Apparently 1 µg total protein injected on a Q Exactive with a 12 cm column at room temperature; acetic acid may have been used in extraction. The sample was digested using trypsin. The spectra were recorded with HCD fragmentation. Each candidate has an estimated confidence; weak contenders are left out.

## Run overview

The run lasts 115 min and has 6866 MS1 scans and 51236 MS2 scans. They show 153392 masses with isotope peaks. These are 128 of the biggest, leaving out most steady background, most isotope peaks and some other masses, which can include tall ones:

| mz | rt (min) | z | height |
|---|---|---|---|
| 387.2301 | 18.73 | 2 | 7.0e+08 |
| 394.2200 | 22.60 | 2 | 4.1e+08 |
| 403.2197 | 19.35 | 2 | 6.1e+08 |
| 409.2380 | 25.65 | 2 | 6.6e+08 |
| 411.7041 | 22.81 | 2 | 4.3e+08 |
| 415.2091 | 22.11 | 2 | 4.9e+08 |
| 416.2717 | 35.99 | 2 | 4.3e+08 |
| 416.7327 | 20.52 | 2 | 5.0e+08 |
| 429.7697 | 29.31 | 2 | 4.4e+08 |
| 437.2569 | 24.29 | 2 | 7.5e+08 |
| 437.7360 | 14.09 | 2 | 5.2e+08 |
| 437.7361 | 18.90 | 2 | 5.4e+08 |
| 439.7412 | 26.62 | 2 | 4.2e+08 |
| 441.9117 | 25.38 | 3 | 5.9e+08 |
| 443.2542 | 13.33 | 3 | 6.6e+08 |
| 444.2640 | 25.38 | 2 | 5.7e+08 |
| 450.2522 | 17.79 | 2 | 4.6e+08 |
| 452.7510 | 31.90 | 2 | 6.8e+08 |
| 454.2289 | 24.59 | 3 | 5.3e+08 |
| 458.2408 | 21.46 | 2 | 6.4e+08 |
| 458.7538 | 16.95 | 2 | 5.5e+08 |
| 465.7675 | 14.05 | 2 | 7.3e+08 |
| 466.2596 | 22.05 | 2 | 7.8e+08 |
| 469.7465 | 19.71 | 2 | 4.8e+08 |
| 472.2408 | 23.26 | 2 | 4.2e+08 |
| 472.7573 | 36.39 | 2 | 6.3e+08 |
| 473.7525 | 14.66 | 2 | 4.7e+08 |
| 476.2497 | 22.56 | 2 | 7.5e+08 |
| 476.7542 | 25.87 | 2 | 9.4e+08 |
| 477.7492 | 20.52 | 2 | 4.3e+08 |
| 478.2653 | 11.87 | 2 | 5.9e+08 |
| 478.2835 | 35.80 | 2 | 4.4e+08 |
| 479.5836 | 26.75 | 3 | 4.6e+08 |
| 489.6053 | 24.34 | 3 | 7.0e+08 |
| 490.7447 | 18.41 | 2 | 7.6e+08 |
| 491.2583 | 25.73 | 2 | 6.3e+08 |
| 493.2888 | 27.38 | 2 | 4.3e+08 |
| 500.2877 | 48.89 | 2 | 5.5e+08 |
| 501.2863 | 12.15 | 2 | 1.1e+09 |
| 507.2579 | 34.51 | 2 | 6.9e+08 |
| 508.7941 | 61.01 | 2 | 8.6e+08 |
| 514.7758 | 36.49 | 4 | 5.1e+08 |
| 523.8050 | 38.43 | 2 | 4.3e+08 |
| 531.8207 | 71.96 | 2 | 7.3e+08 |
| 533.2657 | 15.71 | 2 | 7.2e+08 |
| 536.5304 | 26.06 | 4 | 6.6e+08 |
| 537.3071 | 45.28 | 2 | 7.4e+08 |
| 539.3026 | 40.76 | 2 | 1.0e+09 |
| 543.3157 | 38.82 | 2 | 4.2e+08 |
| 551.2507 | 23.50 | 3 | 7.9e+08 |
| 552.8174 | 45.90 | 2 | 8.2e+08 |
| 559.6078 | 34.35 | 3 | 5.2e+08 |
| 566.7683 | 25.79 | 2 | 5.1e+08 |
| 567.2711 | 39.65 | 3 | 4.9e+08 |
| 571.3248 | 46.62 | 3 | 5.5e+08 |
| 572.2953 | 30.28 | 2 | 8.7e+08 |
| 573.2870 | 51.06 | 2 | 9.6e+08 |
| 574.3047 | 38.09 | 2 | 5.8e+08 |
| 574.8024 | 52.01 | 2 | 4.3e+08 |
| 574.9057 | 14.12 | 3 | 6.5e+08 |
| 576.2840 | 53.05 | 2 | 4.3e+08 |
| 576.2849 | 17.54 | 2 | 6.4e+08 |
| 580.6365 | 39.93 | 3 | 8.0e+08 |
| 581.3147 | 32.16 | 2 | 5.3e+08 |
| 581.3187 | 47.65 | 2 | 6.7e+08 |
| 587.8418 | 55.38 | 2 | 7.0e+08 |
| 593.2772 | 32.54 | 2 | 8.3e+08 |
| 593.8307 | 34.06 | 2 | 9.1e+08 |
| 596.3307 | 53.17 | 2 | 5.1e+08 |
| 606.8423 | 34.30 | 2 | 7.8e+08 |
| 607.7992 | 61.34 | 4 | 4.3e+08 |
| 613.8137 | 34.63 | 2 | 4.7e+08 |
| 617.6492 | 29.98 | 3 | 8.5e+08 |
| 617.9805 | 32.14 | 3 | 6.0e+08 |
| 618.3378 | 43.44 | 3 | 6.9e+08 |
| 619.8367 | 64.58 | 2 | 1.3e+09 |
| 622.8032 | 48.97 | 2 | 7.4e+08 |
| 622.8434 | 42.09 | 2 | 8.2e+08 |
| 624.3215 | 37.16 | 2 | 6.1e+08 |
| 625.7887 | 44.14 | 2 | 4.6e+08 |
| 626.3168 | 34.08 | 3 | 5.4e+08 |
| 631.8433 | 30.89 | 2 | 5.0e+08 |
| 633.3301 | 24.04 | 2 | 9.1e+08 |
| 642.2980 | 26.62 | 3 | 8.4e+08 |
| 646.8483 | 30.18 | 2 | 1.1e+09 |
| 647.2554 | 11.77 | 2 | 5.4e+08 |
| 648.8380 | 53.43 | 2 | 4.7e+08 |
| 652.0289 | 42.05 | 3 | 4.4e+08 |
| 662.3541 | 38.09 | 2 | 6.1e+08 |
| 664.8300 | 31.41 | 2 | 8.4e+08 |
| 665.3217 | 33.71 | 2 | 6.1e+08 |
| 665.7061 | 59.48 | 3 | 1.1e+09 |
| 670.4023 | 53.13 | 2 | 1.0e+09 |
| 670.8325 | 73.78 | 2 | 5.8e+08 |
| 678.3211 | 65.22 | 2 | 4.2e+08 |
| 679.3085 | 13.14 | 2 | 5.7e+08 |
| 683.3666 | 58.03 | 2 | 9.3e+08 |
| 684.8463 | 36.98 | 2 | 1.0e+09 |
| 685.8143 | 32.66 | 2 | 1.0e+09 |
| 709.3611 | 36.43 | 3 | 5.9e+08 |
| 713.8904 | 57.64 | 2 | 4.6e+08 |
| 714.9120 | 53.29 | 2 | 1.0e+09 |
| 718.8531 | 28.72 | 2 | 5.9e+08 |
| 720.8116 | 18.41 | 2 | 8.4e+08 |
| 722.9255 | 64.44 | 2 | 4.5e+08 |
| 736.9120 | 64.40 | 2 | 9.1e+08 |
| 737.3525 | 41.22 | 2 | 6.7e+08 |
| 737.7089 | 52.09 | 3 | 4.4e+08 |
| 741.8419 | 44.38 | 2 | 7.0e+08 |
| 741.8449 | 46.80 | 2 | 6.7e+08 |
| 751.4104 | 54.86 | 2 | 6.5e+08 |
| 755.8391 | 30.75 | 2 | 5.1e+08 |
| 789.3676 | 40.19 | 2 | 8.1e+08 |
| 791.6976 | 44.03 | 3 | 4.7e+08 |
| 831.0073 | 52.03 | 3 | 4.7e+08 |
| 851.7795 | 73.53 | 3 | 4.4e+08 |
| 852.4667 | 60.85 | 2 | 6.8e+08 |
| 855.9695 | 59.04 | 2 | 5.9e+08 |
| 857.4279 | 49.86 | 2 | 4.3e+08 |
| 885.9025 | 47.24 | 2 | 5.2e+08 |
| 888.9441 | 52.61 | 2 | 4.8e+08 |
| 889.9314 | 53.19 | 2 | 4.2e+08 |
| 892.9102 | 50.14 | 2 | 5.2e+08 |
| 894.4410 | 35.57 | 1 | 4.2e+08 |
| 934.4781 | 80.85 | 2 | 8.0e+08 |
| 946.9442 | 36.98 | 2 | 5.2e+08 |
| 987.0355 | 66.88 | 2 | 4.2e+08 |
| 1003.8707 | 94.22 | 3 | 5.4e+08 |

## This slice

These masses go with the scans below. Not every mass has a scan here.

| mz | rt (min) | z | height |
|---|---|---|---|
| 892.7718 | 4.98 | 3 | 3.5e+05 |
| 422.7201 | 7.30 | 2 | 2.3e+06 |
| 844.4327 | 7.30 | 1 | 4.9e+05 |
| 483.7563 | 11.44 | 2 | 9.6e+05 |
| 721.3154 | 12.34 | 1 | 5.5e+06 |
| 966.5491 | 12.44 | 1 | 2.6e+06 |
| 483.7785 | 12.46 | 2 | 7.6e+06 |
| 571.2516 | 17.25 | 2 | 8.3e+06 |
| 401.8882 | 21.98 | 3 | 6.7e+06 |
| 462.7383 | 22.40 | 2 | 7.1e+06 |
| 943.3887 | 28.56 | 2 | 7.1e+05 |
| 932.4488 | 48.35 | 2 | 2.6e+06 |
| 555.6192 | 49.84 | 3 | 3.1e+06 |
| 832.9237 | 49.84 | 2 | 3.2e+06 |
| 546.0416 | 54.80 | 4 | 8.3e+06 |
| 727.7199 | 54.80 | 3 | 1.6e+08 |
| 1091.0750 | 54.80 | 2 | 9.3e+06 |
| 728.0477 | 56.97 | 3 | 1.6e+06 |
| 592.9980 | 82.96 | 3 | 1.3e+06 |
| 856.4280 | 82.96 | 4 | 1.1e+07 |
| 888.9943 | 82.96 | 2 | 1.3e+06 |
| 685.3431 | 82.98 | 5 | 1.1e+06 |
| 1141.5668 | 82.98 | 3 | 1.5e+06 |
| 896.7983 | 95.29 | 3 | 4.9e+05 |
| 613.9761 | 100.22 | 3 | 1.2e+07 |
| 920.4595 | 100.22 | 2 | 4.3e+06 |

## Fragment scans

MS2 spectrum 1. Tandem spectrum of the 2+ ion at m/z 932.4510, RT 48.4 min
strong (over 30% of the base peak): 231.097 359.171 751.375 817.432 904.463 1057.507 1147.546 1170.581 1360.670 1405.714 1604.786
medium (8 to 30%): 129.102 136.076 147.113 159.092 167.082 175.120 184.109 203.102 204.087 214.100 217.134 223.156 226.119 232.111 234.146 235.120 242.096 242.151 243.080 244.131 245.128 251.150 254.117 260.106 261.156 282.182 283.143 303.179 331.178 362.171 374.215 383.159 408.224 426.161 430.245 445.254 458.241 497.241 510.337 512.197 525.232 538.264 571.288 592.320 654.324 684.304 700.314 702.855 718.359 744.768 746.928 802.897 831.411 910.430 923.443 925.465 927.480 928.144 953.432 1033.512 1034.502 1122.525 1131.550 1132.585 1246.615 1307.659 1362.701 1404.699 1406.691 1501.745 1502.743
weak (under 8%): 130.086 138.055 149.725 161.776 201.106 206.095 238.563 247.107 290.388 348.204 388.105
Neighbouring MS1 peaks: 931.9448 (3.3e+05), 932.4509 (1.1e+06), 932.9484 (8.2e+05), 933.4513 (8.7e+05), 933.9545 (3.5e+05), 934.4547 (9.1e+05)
Fragment assignments: 175.120 is y1 | 303.179 is y2 | 374.215 is y3 | 445.254 is y4 | 592.320 is y5 | 817.432 is y7 | 904.463 is y8 | 1033.512 is y9 | 1147.546 is y10 | 1246.615 is y11 | 1360.670 is y12 | 1604.786 is y14 | 802.897 is y14^2 | 260.106 is b2 | 242.096 is b2-18 | 243.080 is b2-17 | 700.314 is b6-17 | 232.111 is a2 | 923.443 is prec-18^2 | 359.171 is int. PFN | 458.241 is int. PFNV
Top hit: QMPFNVNESPQFAAQR (confident, 99%)

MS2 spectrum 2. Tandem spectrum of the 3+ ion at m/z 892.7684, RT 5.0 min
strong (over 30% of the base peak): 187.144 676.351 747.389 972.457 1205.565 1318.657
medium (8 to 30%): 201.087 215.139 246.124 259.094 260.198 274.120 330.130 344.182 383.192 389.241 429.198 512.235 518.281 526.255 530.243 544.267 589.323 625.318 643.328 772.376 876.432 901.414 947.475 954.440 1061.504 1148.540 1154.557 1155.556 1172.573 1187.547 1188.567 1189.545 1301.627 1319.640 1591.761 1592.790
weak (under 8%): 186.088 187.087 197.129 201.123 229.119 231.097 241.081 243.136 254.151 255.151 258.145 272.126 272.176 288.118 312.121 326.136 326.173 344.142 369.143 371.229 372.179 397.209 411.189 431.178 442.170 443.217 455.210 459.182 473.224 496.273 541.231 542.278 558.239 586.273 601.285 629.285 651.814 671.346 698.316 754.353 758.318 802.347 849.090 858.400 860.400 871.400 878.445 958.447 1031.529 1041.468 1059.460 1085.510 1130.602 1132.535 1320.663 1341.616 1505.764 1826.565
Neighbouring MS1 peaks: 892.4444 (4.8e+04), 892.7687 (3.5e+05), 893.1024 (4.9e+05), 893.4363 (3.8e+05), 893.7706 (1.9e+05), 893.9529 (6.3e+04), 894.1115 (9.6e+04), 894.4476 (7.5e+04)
Fragment assignments: 260.198 is y2 | 389.241 is y3 | 518.281 is y4 | 589.323 is y5 | 676.351 is y6 | 747.389 is y7 | 876.432 is y8 | 947.475 is y9 | 1061.504 is y10 | 1148.540 is y11 | 1205.565 is y12 | 1318.657 is y13 | 1591.761 is y15 | 215.139 is b2 | 344.182 is b3 | 473.224 is b4 | 544.267 is b5 | 643.328 is b6 | 772.376 is b7 | 901.414 is b8 | 972.457 is b9 | 1172.573 is b11 | 371.229 is y3-18 | 1187.547 is y12-18 | 1301.627 is y13-17 | 197.129 is b2-18 | 326.173 is b3-18 | 455.210 is b4-18 | 526.255 is b5-18 | 625.318 is b6-18 | 754.353 is b7-18 | 954.440 is b9-18 | 1154.557 is b11-18 | 187.144 is a2 | 186.088 is int. NA | 201.087 is int. EA | 201.123 is int. IS | 229.119 is int. VE | 231.097 is int. EE-28 | 241.081 is int. EE-18 | 243.136 is int. IE | 246.124 is int. SW-28 | 258.145 is int. LGS | 259.094 is int. EE | 272.126 is int. AEA | 274.120 is int. SW | 288.118 is int. EAS | 312.121 is int. EEA-18 | 330.130 is int. EEA | 372.179 is int. IEE | 429.198 is int. EEAV | 443.217 is int. IEEA | 1155.556 is b11-18+i
Top hit: TIEEAVEEAISWLGSNAEASAEELK (confident, 99%)

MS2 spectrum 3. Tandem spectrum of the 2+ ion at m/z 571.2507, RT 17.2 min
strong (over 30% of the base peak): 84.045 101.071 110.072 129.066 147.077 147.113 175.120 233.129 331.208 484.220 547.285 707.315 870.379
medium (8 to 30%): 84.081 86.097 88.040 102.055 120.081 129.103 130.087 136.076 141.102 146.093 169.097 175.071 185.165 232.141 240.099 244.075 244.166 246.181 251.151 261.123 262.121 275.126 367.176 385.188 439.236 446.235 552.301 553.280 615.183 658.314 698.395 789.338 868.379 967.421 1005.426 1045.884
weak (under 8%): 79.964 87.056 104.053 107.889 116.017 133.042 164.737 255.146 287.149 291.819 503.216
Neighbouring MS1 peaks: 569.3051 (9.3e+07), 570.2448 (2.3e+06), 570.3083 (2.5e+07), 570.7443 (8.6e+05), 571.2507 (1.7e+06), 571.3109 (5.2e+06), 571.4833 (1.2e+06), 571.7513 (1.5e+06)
Fragment assignments: 175.120 is y1 | 232.141 is y2 | 331.208 is y3 | 446.235 is y4 | 547.285 is y5 | 707.315 is y6 | 870.379 is y7 | 967.421 is y8 | 484.220 is y8^2 | 175.071 is b2 | 147.077 is a2 | 88.040 is immonium D | 133.042 is immonium C(cam) | 136.076 is immonium Y
Top hit: SSPYC[Carbamidomethyl]TDVGR (confident, 99%)

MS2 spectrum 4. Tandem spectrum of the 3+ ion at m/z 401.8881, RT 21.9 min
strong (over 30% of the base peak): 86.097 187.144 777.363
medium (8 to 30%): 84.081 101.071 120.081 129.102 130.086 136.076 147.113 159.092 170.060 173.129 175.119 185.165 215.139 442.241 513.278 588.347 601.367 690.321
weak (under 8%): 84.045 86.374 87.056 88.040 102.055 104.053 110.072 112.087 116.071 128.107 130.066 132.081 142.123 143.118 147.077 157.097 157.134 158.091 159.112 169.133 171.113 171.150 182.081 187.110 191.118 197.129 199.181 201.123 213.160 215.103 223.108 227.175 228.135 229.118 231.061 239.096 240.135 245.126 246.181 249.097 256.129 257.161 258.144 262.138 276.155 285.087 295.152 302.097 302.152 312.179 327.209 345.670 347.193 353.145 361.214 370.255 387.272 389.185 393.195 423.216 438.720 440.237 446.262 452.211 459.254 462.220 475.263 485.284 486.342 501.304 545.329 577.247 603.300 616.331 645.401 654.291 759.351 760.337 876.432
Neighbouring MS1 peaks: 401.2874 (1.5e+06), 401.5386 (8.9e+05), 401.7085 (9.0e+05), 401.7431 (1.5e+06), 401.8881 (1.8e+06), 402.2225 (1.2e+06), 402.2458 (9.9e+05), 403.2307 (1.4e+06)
Fragment assignments: 175.119 is y1 | 312.179 is y2 | 440.237 is y3 | 603.300 is y4 | 302.152 is y4^2 | 345.670 is y5^2 | 777.363 is y6 | 389.185 is y6^2 | 876.432 is y7 | 438.720 is y7^2 | 215.139 is b2 | 158.091 is y1-17 | 295.152 is y2-17 | 759.351 is y6-18 | 760.337 is y6-17 | 197.129 is b2-18 | 187.144 is a2 | 159.112 is int. VS-28 | 185.165 is int. IV-28 | 187.110 is int. VS | 199.181 is int. LI-28 | 213.160 is int. IV | 227.175 is int. LI | 84.045 is immonium Q-17 | 86.097 is immonium L/I | 101.071 is immonium Q | 110.072 is immonium H | 112.087 is immonium R-17 | 136.076 is immonium Y
Top hit: TLIVSSYQHR (confident, 99%)

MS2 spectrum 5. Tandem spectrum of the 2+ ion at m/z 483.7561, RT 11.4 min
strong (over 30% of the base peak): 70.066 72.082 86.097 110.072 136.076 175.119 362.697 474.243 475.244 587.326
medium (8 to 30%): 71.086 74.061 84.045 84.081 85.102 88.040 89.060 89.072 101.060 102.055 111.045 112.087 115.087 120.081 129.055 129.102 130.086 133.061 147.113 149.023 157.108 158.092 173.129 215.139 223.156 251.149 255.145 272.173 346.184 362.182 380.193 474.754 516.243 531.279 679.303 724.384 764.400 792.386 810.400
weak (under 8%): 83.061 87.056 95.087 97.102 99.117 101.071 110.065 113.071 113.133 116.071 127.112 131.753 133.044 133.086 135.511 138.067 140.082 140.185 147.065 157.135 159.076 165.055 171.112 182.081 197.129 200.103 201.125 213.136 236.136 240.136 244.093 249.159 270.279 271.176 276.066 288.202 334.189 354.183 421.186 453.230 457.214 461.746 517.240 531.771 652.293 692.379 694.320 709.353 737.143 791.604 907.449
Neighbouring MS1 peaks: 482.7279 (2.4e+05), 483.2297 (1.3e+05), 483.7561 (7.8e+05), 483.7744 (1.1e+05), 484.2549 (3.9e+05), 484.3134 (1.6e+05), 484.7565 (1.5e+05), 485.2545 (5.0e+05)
Fragment assignments: 175.119 is y1 | 288.202 is y2 | 709.353 is y5 | 810.400 is y6 | 516.243 is b4 | 679.303 is b5 | 792.386 is b6 | 157.108 is y1-18 | 158.092 is y1-17 | 271.176 is y2-17 | 474.754 is prec-18^2 | 475.244 is prec-17^2 | 74.061 is immonium T | 84.045 is immonium E-18 | 86.097 is immonium L/I | 102.055 is immonium E | 112.087 is immonium R-17 | 136.076 is immonium Y
Top hit: RTEEYLR (confident, 98%)

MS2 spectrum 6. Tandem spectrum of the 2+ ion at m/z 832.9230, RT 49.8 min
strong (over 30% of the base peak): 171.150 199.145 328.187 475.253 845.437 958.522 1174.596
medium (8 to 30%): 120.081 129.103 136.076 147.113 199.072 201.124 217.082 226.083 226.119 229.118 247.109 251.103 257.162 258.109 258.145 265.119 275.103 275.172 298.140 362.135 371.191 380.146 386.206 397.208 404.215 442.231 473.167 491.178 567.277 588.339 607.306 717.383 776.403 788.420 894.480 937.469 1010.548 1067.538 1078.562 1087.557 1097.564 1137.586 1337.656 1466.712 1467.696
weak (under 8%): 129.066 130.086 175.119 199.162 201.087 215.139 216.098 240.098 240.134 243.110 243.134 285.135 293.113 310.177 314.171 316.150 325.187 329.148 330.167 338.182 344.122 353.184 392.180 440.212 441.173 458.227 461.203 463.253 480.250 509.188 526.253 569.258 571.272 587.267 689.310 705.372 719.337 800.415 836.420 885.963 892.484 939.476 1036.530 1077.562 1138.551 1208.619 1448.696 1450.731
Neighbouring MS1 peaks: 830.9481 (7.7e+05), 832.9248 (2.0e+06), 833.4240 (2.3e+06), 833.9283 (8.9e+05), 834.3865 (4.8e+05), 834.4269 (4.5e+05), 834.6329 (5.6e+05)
Fragment assignments: 147.113 is y1 | 275.172 is y2 | 404.215 is y3 | 475.253 is y4 | 588.339 is y5 | 717.383 is y6 | 788.420 is y7 | 845.437 is y8 | 958.522 is y9 | 1087.557 is y10 | 1174.596 is y11 | 1337.656 is y12 | 1466.712 is y13 | 199.145 is b2 | 328.187 is b3 | 129.103 is y1-18 | 130.086 is y1-17 | 257.162 is y2-18 | 258.145 is y2-17 | 386.206 is y3-18 | 458.227 is y4-17 | 1448.696 is y13-18 | 310.177 is b3-18 | 689.310 is b6-18 | 171.150 is a2 | 129.066 is int. GA | 199.072 is int. SE-18 | 201.087 is int. AE | 201.124 is int. VE-28 | 215.139 is int. EL-28 | 217.082 is int. SE | 229.118 is int. VE | 240.098 is int. EQ-18 | 243.134 is int. EL | 251.103 is int. YS | 258.109 is int. EQ | 265.119 is int. EY-28 | 275.103 is int. EY-18 | 293.113 is int. EY | 314.171 is int. AEL | 329.148 is int. AEQ | 330.167 is int. SEL | 362.135 is int. EYS-18 | 371.191 is int. ELGA | 380.146 is int. EYS | 392.180 is int. VEY | 442.231 is int. LAEQ | 509.188 is int. EYSE | 136.076 is immonium Y
Top hit: VVEYSELGAELAEQK (confident, 99%)

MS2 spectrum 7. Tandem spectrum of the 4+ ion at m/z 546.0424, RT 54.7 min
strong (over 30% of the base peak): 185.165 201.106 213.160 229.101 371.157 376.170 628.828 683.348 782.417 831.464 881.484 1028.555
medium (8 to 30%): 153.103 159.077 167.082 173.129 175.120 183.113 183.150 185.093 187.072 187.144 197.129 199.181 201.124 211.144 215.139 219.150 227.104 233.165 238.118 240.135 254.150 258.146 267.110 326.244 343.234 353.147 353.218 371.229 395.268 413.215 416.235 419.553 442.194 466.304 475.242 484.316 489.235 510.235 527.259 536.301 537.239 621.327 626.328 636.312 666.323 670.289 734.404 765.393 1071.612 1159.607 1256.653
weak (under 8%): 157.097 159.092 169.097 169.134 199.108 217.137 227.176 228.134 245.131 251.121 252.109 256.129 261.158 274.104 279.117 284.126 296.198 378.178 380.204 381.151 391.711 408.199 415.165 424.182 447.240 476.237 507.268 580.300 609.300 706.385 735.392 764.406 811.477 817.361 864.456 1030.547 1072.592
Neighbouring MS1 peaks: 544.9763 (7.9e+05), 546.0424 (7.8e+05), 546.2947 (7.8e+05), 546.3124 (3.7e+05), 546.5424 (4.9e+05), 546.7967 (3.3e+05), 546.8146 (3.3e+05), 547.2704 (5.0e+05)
Fragment assignments: 413.215 is y3 | 527.259 is y4 | 626.328 is y5 | 683.348 is y6 | 782.417 is y7 | 391.711 is y7^2 | 881.484 is y8 | 1028.555 is y9 | 1159.607 is y10 | 580.300 is y10^2 | 1256.653 is y11 | 628.828 is y11^2 | 419.553 is y11^3 | 213.160 is b2 | 326.244 is b3 | 484.316 is b5 | 258.146 is y2-18 | 510.235 is y4-17 | 609.300 is y5-17 | 666.323 is y6-17 | 764.406 is y7-18 | 765.393 is y7-17 | 864.456 is y8-17 | 395.268 is b4-18 | 466.304 is b5-18 | 185.165 is a2 | 157.097 is int. VG | 159.077 is int. SA | 167.082 is int. PS-18 | 169.097 is int. AP | 173.129 is int. IS-28 | 183.113 is int. IS-18 | 185.093 is int. PS | 187.072 is int. AD | 199.181 is int. II-28 | 201.106 is int. PM-28 | 201.124 is int. IS | 227.176 is int. II | 229.101 is int. PM | 238.118 is int. SAP-18 | 251.121 is int. MF-28 | 252.109 is int. NH | 256.129 is int. SAP | 267.110 is int. HE | 274.104 is int. SAD | 279.117 is int. MF | 284.126 is int. DAP | 371.157 is int. PSAD | 376.170 is int. PMF | 381.151 is int. NHE | 408.199 is int. GVNH | 415.165 is int. DAPM | 442.194 is int. PSADA | 475.242 is int. PMFV
Top hit: VIISAPSADAPMFVVGVNHEK (confident, 99%)

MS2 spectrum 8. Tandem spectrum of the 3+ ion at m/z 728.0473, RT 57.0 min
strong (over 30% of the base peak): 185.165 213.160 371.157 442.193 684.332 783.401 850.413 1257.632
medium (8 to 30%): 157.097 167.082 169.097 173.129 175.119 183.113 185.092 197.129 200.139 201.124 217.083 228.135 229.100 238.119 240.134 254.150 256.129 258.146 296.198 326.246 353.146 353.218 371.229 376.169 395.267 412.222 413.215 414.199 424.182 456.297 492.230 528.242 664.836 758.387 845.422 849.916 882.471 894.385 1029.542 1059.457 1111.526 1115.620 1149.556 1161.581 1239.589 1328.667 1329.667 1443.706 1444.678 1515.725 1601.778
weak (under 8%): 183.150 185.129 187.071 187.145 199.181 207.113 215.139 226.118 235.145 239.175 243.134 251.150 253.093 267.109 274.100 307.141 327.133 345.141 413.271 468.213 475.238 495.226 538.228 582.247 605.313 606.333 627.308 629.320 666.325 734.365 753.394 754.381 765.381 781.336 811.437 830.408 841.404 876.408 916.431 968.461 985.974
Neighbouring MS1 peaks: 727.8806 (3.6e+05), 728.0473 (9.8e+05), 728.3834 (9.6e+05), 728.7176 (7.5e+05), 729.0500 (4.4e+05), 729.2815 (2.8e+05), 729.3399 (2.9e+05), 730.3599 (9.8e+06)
Compared with scan 7, the neutral mass is about 0.98 Da heavier. Recurring here: that scan's b2, b3 and y3. Shifted by that mass: scan 7's y4 to 528.242, y5 to 627.308, y6 to 684.332, y7 to 783.401, y8 to 882.471.
Fragment assignments: 413.215 is y3 | 207.113 is y3^2 | 528.242 is y4 | 627.308 is y5 | 684.332 is y6 | 783.401 is y7 | 882.471 is y8 | 1029.542 is y9 | 1257.632 is y11 | 629.320 is y11^2 | 1328.667 is y12 | 664.836 is y12^2 | 1443.706 is y13 | 1601.778 is y15 | 849.916 is y16^2 | 213.160 is b2 | 326.246 is b3 | 413.271 is b4 | 258.146 is y2-18 | 666.325 is y6-18 | 765.381 is y7-18 | 841.404 is y16-17^2 | 395.267 is b4-18 | 185.165 is a2 | 157.097 is int. VG | 167.082 is int. PS-18 | 169.097 is int. AP | 173.129 is int. IS-28 | 183.113 is int. IS-18 | 185.092 is int. PS | 187.071 is int. AD | 201.124 is int. IS | 229.100 is int. PM | 238.119 is int. SAP-18 | 253.093 is int. N[Deamidated]H | 256.129 is int. SAP | 267.109 is int. HE | 345.141 is int. SADA | 371.157 is int. PSAD | 376.169 is int. PMF | 442.193 is int. PSADA | 475.238 is int. PMFV | 850.413 is y16^2+i | 1329.667 is y12+i
Top hit: VIISAPSADAPMFVVGVN[Deamidated]HEK (confident, 98%)

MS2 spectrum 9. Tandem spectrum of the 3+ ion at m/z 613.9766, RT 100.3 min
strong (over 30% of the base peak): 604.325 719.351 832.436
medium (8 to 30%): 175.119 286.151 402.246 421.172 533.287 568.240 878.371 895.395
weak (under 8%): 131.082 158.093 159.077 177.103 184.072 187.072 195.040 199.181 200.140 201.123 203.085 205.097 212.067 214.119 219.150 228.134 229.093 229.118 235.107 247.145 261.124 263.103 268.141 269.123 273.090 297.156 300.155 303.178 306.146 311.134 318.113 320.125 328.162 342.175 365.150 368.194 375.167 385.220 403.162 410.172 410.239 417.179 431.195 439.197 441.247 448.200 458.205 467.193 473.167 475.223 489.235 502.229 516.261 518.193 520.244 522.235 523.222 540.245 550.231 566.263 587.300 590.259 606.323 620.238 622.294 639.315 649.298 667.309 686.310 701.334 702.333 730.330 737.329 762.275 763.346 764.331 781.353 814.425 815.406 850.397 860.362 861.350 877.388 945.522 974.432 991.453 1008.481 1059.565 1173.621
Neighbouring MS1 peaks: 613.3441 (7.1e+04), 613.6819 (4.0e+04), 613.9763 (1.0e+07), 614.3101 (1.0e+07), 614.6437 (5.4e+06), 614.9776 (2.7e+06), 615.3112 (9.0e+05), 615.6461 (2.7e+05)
Fragment assignments: 175.119 is y1 | 303.178 is y2 | 402.246 is y3 | 533.287 is y4 | 604.325 is y5 | 719.351 is y6 | 832.436 is y7 | 945.522 is y8 | 1059.565 is y9 | 159.077 is b2 | 306.146 is b3 | 421.172 is b4 | 568.240 is b5 | 667.309 is b6 | 781.353 is b7 | 895.395 is b8 | 1008.481 is b9 | 158.093 is y1-17 | 286.151 is y2-17 | 385.220 is y3-17 | 516.261 is y4-17 | 701.334 is y6-18 | 814.425 is y7-18 | 815.406 is y7-17 | 403.162 is b4-18 | 550.231 is b5-18 | 649.298 is b6-18 | 763.346 is b7-18 | 764.331 is b7-17 | 877.388 is b8-18 | 878.371 is b8-17 | 991.453 is b9-17 | 131.082 is a2 | 540.245 is a5 | 639.315 is a6 | 177.103 is int. GF-28 | 187.072 is int. DA | 200.140 is int. NL-28 | 201.123 is int. ID-28 | 203.085 is int. AM | 205.097 is int. GF | 214.119 is int. VN | 219.150 is int. FV-28 | 228.134 is int. NL | 229.093 is int. NN | 229.118 is int. ID | 235.107 is int. FD-28 | 247.145 is int. FV | 263.103 is int. FD | 300.155 is int. IDA | 318.113 is int. DAM | 320.125 is int. GFD | 328.162 is int. VNN | 342.175 is int. NNL | 410.172 is int. FDF | 417.179 is int. DAMV | 431.195 is int. IDAM | 441.247 is int. VNNL | 467.193 is int. GFDF
Top hit: TGFDFVNNLIDAMVQR (confident, 99%)

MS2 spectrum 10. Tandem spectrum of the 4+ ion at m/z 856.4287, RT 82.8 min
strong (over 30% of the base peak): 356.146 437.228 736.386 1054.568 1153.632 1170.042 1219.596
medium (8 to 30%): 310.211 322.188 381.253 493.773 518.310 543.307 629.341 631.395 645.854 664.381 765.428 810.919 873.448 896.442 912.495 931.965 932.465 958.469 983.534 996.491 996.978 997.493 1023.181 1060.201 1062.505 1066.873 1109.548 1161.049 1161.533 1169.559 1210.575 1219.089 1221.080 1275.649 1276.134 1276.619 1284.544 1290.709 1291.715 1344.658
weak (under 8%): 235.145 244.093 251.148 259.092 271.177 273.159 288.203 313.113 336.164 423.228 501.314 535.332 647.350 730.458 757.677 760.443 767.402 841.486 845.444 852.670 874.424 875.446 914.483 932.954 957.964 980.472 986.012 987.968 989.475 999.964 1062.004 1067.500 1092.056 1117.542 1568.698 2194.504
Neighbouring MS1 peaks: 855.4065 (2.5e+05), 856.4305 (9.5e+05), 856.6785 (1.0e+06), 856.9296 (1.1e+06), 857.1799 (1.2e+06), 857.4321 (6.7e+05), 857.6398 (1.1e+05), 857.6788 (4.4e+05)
Fragment assignments: 288.203 is y2 | 501.314 is y4 | 664.381 is y5 | 765.428 is y6 | 912.495 is y7 | 983.534 is y8 | 1054.568 is y9 | 1153.632 is y10 | 1290.709 is y11 | 645.854 is y11^2 | 931.965 is y16^2 | 996.491 is y17^2 | 1062.004 is y18^2 | 1169.559 is y20^2 | 1219.089 is y21^2 | 896.442 is y23^3 | 1023.181 is y27^3 | 356.146 is b3 | 736.386 is b7 | 873.448 is b8 | 437.228 is b8^2 | 493.773 is b9^2 | 543.307 is b10^2 | 271.177 is y2-17 | 987.968 is y17-17^2 | 1161.049 is y20-17^2 | 1210.575 is y21-17^2 | 647.350 is b6-18 | 244.093 is int. EN | 259.092 is int. EE | 310.211 is int. PVL | 322.188 is int. LAH | 381.253 is int. PVLA | 518.310 is int. PVLAH | 631.395 is int. PVLAHI | 932.465 is y16^2+i | 1062.505 is y18^2+i | 1219.596 is y21^2+i | 1291.715 is y11+i
Top hit: PEEPVLAHIVSQMENESNQHVAAFTYNVLR (confident, 99%)

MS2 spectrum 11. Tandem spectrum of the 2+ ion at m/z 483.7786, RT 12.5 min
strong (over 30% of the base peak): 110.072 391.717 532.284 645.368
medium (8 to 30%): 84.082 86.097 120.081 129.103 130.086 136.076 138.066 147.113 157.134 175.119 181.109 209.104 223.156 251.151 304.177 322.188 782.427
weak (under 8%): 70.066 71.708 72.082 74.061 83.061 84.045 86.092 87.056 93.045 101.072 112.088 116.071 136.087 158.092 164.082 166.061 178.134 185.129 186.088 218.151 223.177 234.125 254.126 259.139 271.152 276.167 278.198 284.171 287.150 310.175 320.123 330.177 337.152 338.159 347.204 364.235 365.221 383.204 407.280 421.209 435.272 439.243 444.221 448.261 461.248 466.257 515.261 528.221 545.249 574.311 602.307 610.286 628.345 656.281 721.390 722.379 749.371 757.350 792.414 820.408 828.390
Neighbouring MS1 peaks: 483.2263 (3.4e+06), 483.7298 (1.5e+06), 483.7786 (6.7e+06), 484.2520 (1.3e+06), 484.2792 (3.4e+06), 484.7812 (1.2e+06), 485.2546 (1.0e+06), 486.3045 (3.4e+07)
Fragment assignments: 175.119 is y1 | 276.167 is y2 | 347.204 is y3 | 461.248 is y4 | 532.284 is y5 | 645.368 is y6 | 782.427 is y7 | 391.717 is y7^2 | 448.261 is y8^2 | 185.129 is b2 | 322.188 is b3 | 435.272 is b4 | 158.092 is y1-17 | 259.139 is y2-17 | 330.177 is y3-17 | 444.221 is y4-17 | 515.261 is y5-17 | 628.345 is y6-17 | 383.204 is y7-17^2 | 304.177 is b3-18 | 157.134 is a2 | 407.280 is a4 | 186.088 is int. AN | 223.156 is int. LH-28 | 251.151 is int. LH | 364.235 is int. LHI | 74.061 is immonium T | 86.097 is immonium L/I | 87.056 is immonium N | 110.072 is immonium H | 112.088 is immonium R-17
Top hit: ALHIANATR (confident, 99%)

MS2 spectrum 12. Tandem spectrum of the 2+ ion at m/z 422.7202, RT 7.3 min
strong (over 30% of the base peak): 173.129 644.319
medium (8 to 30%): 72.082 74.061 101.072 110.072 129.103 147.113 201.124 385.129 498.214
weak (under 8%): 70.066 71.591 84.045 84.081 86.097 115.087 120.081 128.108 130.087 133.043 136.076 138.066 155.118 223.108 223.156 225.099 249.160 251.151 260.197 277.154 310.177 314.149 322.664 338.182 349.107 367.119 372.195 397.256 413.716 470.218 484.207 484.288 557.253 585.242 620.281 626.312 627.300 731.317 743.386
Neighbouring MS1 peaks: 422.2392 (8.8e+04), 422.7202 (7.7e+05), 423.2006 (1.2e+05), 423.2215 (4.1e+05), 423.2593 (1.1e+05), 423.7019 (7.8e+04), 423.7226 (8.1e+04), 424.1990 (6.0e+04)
Fragment assignments: 147.113 is y1 | 260.197 is y2 | 397.256 is y3 | 484.288 is y4 | 644.319 is y5 | 322.664 is y5^2 | 743.386 is y6 | 372.195 is y6^2 | 201.124 is b2 | 585.242 is b5 | 129.103 is y1-18 | 130.087 is y1-17 | 626.312 is y5-18 | 314.149 is y5-17^2 | 74.061 is a1 | 173.129 is a2 | 557.253 is a5 | 413.716 is prec-18^2 | 223.156 is int. HI-28 | 225.099 is int. SH | 251.151 is int. HI | 338.182 is int. SHI | 367.119 is int. C[Carbamidomethyl]SH-18 | 385.129 is int. C[Carbamidomethyl]SH | 498.214 is int. C[Carbamidomethyl]SHI | 72.082 is immonium V | 84.081 is immonium K-17 | 86.097 is immonium L/I | 110.072 is immonium H | 133.043 is immonium C(cam)
Top hit: TVC[Carbamidomethyl]SHIK (confident, 99%)

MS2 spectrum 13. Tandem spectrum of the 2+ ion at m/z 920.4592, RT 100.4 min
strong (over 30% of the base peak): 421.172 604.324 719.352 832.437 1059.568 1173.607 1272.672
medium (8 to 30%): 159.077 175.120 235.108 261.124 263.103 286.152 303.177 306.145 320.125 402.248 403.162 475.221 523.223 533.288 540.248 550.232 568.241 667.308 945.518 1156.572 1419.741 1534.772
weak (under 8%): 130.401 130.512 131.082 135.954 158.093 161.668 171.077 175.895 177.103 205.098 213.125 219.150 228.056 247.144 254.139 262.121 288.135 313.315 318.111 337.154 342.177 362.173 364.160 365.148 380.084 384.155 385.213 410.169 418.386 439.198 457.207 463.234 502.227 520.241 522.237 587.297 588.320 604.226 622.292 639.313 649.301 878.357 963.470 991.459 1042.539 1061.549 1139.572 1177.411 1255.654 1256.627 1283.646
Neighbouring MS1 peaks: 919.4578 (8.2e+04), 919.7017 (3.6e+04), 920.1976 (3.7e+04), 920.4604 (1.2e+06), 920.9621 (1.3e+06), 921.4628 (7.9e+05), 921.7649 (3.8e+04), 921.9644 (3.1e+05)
Same neutral mass as scan 9, at another charge and at about the same time. The peaks in common include that scan's y2, y3, y4, y5, y6, y7, y8 and y9.
Fragment assignments: 175.120 is y1 | 303.177 is y2 | 402.248 is y3 | 533.288 is y4 | 604.324 is y5 | 719.352 is y6 | 832.437 is y7 | 945.518 is y8 | 1059.568 is y9 | 1173.607 is y10 | 1272.672 is y11 | 1419.741 is y12 | 1534.772 is y13 | 159.077 is b2 | 306.145 is b3 | 421.172 is b4 | 568.241 is b5 | 667.308 is b6 | 158.093 is y1-17 | 286.152 is y2-17 | 1042.539 is y9-17 | 1156.572 is y10-17 | 1255.654 is y11-17 | 288.135 is b3-18 | 403.162 is b4-18 | 550.232 is b5-18 | 649.301 is b6-18 | 878.357 is b8-17 | 991.459 is b9-17 | 131.082 is a2 | 540.248 is a5 | 639.313 is a6 | 177.103 is int. GF-28 | 205.098 is int. GF | 219.150 is int. FV-28 | 235.108 is int. FD-28 | 247.144 is int. FV | 263.103 is int. FD | 318.111 is int. DAM | 320.125 is int. GFD | 342.177 is int. NNL | 362.173 is int. DFV | 410.169 is int. FDF
Top hit: TGFDFVNNLIDAMVQR (confident, 99%)

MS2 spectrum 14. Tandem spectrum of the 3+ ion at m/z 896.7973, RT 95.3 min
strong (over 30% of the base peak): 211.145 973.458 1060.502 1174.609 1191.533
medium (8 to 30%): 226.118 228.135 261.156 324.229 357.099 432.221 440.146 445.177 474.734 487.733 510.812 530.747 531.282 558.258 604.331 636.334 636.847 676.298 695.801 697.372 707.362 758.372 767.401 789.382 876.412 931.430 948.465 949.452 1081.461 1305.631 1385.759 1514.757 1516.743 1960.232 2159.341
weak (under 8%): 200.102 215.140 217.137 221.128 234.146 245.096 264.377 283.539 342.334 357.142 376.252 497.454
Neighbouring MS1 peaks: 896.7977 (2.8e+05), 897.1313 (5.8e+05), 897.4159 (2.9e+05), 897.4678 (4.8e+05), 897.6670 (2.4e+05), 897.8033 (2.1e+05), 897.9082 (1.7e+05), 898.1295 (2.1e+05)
Fragment assignments: 432.221 is y3 | 676.298 is y5 | 789.382 is y6 | 876.412 is y7 | 973.458 is y8 | 1060.502 is y9 | 530.747 is y9^2 | 1191.533 is y10 | 1514.757 is y13 | 948.465 is b9 | 1174.609 is b11 | 931.430 is b9-17 | 211.145 is int. PL | 226.118 is int. AGP | 324.229 is int. ILP
Top hit: YGAGPLFNQILPLLMSPSLEDQER (probable, 90%)

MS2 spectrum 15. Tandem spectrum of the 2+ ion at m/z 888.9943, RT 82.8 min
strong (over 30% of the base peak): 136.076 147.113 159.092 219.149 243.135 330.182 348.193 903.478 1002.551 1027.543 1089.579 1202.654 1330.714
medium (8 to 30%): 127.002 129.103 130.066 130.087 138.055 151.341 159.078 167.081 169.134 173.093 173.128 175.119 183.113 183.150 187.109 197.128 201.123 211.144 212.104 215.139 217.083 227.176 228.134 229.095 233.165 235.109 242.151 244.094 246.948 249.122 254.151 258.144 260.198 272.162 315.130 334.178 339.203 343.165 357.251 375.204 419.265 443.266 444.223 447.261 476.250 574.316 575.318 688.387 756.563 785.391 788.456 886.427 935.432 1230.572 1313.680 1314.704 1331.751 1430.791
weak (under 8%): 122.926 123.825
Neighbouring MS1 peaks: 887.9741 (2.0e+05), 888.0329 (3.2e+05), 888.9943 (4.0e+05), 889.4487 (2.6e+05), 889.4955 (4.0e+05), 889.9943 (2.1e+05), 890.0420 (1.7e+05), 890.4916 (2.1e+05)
Fragment assignments: 147.113 is y1 | 260.198 is y2 | 574.316 is y5 | 788.456 is y7 | 903.478 is y8 | 1002.551 is y9 | 1089.579 is y10 | 1202.654 is y11 | 1330.714 is y12 | 201.123 is b2 | 348.193 is b3 | 447.261 is b4 | 575.318 is b5 | 129.103 is y1-18 | 130.087 is y1-17 | 1313.680 is y12-17 | 183.113 is b2-18 | 330.182 is b3-18 | 173.128 is a2 | 419.265 is a4 | 315.130 is int. NEA | 334.178 is int. SFV | 375.204 is int. FVQ
Top hit: LSFVQLSVDTLNEAIK (confident, 99%)

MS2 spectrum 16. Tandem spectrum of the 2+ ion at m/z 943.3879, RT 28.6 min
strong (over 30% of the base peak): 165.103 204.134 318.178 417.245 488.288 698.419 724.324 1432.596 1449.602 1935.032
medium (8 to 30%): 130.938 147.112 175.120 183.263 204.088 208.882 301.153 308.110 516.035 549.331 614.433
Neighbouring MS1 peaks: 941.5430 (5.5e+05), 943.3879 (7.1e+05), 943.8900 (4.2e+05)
Fragment assignments: 147.112 is y1 | 204.134 is y2 | 318.178 is y3 | 417.245 is y4 | 488.288 is y5 | 698.419 is y7 | 1449.602 is y13 | 308.110 is b2 | 301.153 is y3-17 | 1432.596 is y13-17
Top hit: FC[Carbamidomethyl]QC[Carbamidomethyl]DNDSC[Carbamidomethyl]PLAVNGK isolated at M+1 (probable, 95%)

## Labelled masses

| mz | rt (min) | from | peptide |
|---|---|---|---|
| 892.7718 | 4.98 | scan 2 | TIEEAVEEAISWLGSNAEASAEELK |
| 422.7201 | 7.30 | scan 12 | TVC[Carbamidomethyl]SHIK |
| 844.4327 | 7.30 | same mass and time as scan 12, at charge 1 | TVC[Carbamidomethyl]SHIK |
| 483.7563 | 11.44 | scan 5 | RTEEYLR |
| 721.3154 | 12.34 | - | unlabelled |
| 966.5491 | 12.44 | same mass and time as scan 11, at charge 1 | ALHIANATR |
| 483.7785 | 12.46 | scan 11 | ALHIANATR |
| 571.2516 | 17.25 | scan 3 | SSPYC[Carbamidomethyl]TDVGR |
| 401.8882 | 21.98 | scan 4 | TLIVSSYQHR |
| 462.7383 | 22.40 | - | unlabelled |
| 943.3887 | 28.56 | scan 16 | FC[Carbamidomethyl]QC[Carbamidomethyl]DNDSC[Carbamidomethyl]PLAVNGK isolated at M+1 |
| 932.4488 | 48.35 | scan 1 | QMPFNVNESPQFAAQR |
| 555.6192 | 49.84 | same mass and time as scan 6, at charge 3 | VVEYSELGAELAEQK |
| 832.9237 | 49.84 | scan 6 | VVEYSELGAELAEQK |
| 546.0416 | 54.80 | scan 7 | VIISAPSADAPMFVVGVNHEK |
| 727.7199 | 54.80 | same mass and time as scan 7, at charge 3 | VIISAPSADAPMFVVGVNHEK |
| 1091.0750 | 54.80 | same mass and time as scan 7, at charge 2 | VIISAPSADAPMFVVGVNHEK |
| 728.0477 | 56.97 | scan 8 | VIISAPSADAPMFVVGVN[Deamidated]HEK |
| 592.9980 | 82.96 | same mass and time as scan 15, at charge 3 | LSFVQLSVDTLNEAIK |
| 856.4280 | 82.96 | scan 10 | PEEPVLAHIVSQMENESNQHVAAFTYNVLR |
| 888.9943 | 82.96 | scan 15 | LSFVQLSVDTLNEAIK |
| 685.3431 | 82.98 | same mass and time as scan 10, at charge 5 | PEEPVLAHIVSQMENESNQHVAAFTYNVLR |
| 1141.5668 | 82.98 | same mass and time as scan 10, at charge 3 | PEEPVLAHIVSQMENESNQHVAAFTYNVLR |
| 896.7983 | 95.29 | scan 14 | YGAGPLFNQILPLLMSPSLEDQER |
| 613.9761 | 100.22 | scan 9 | TGFDFVNNLIDAMVQR |
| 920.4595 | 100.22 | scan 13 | TGFDFVNNLIDAMVQR |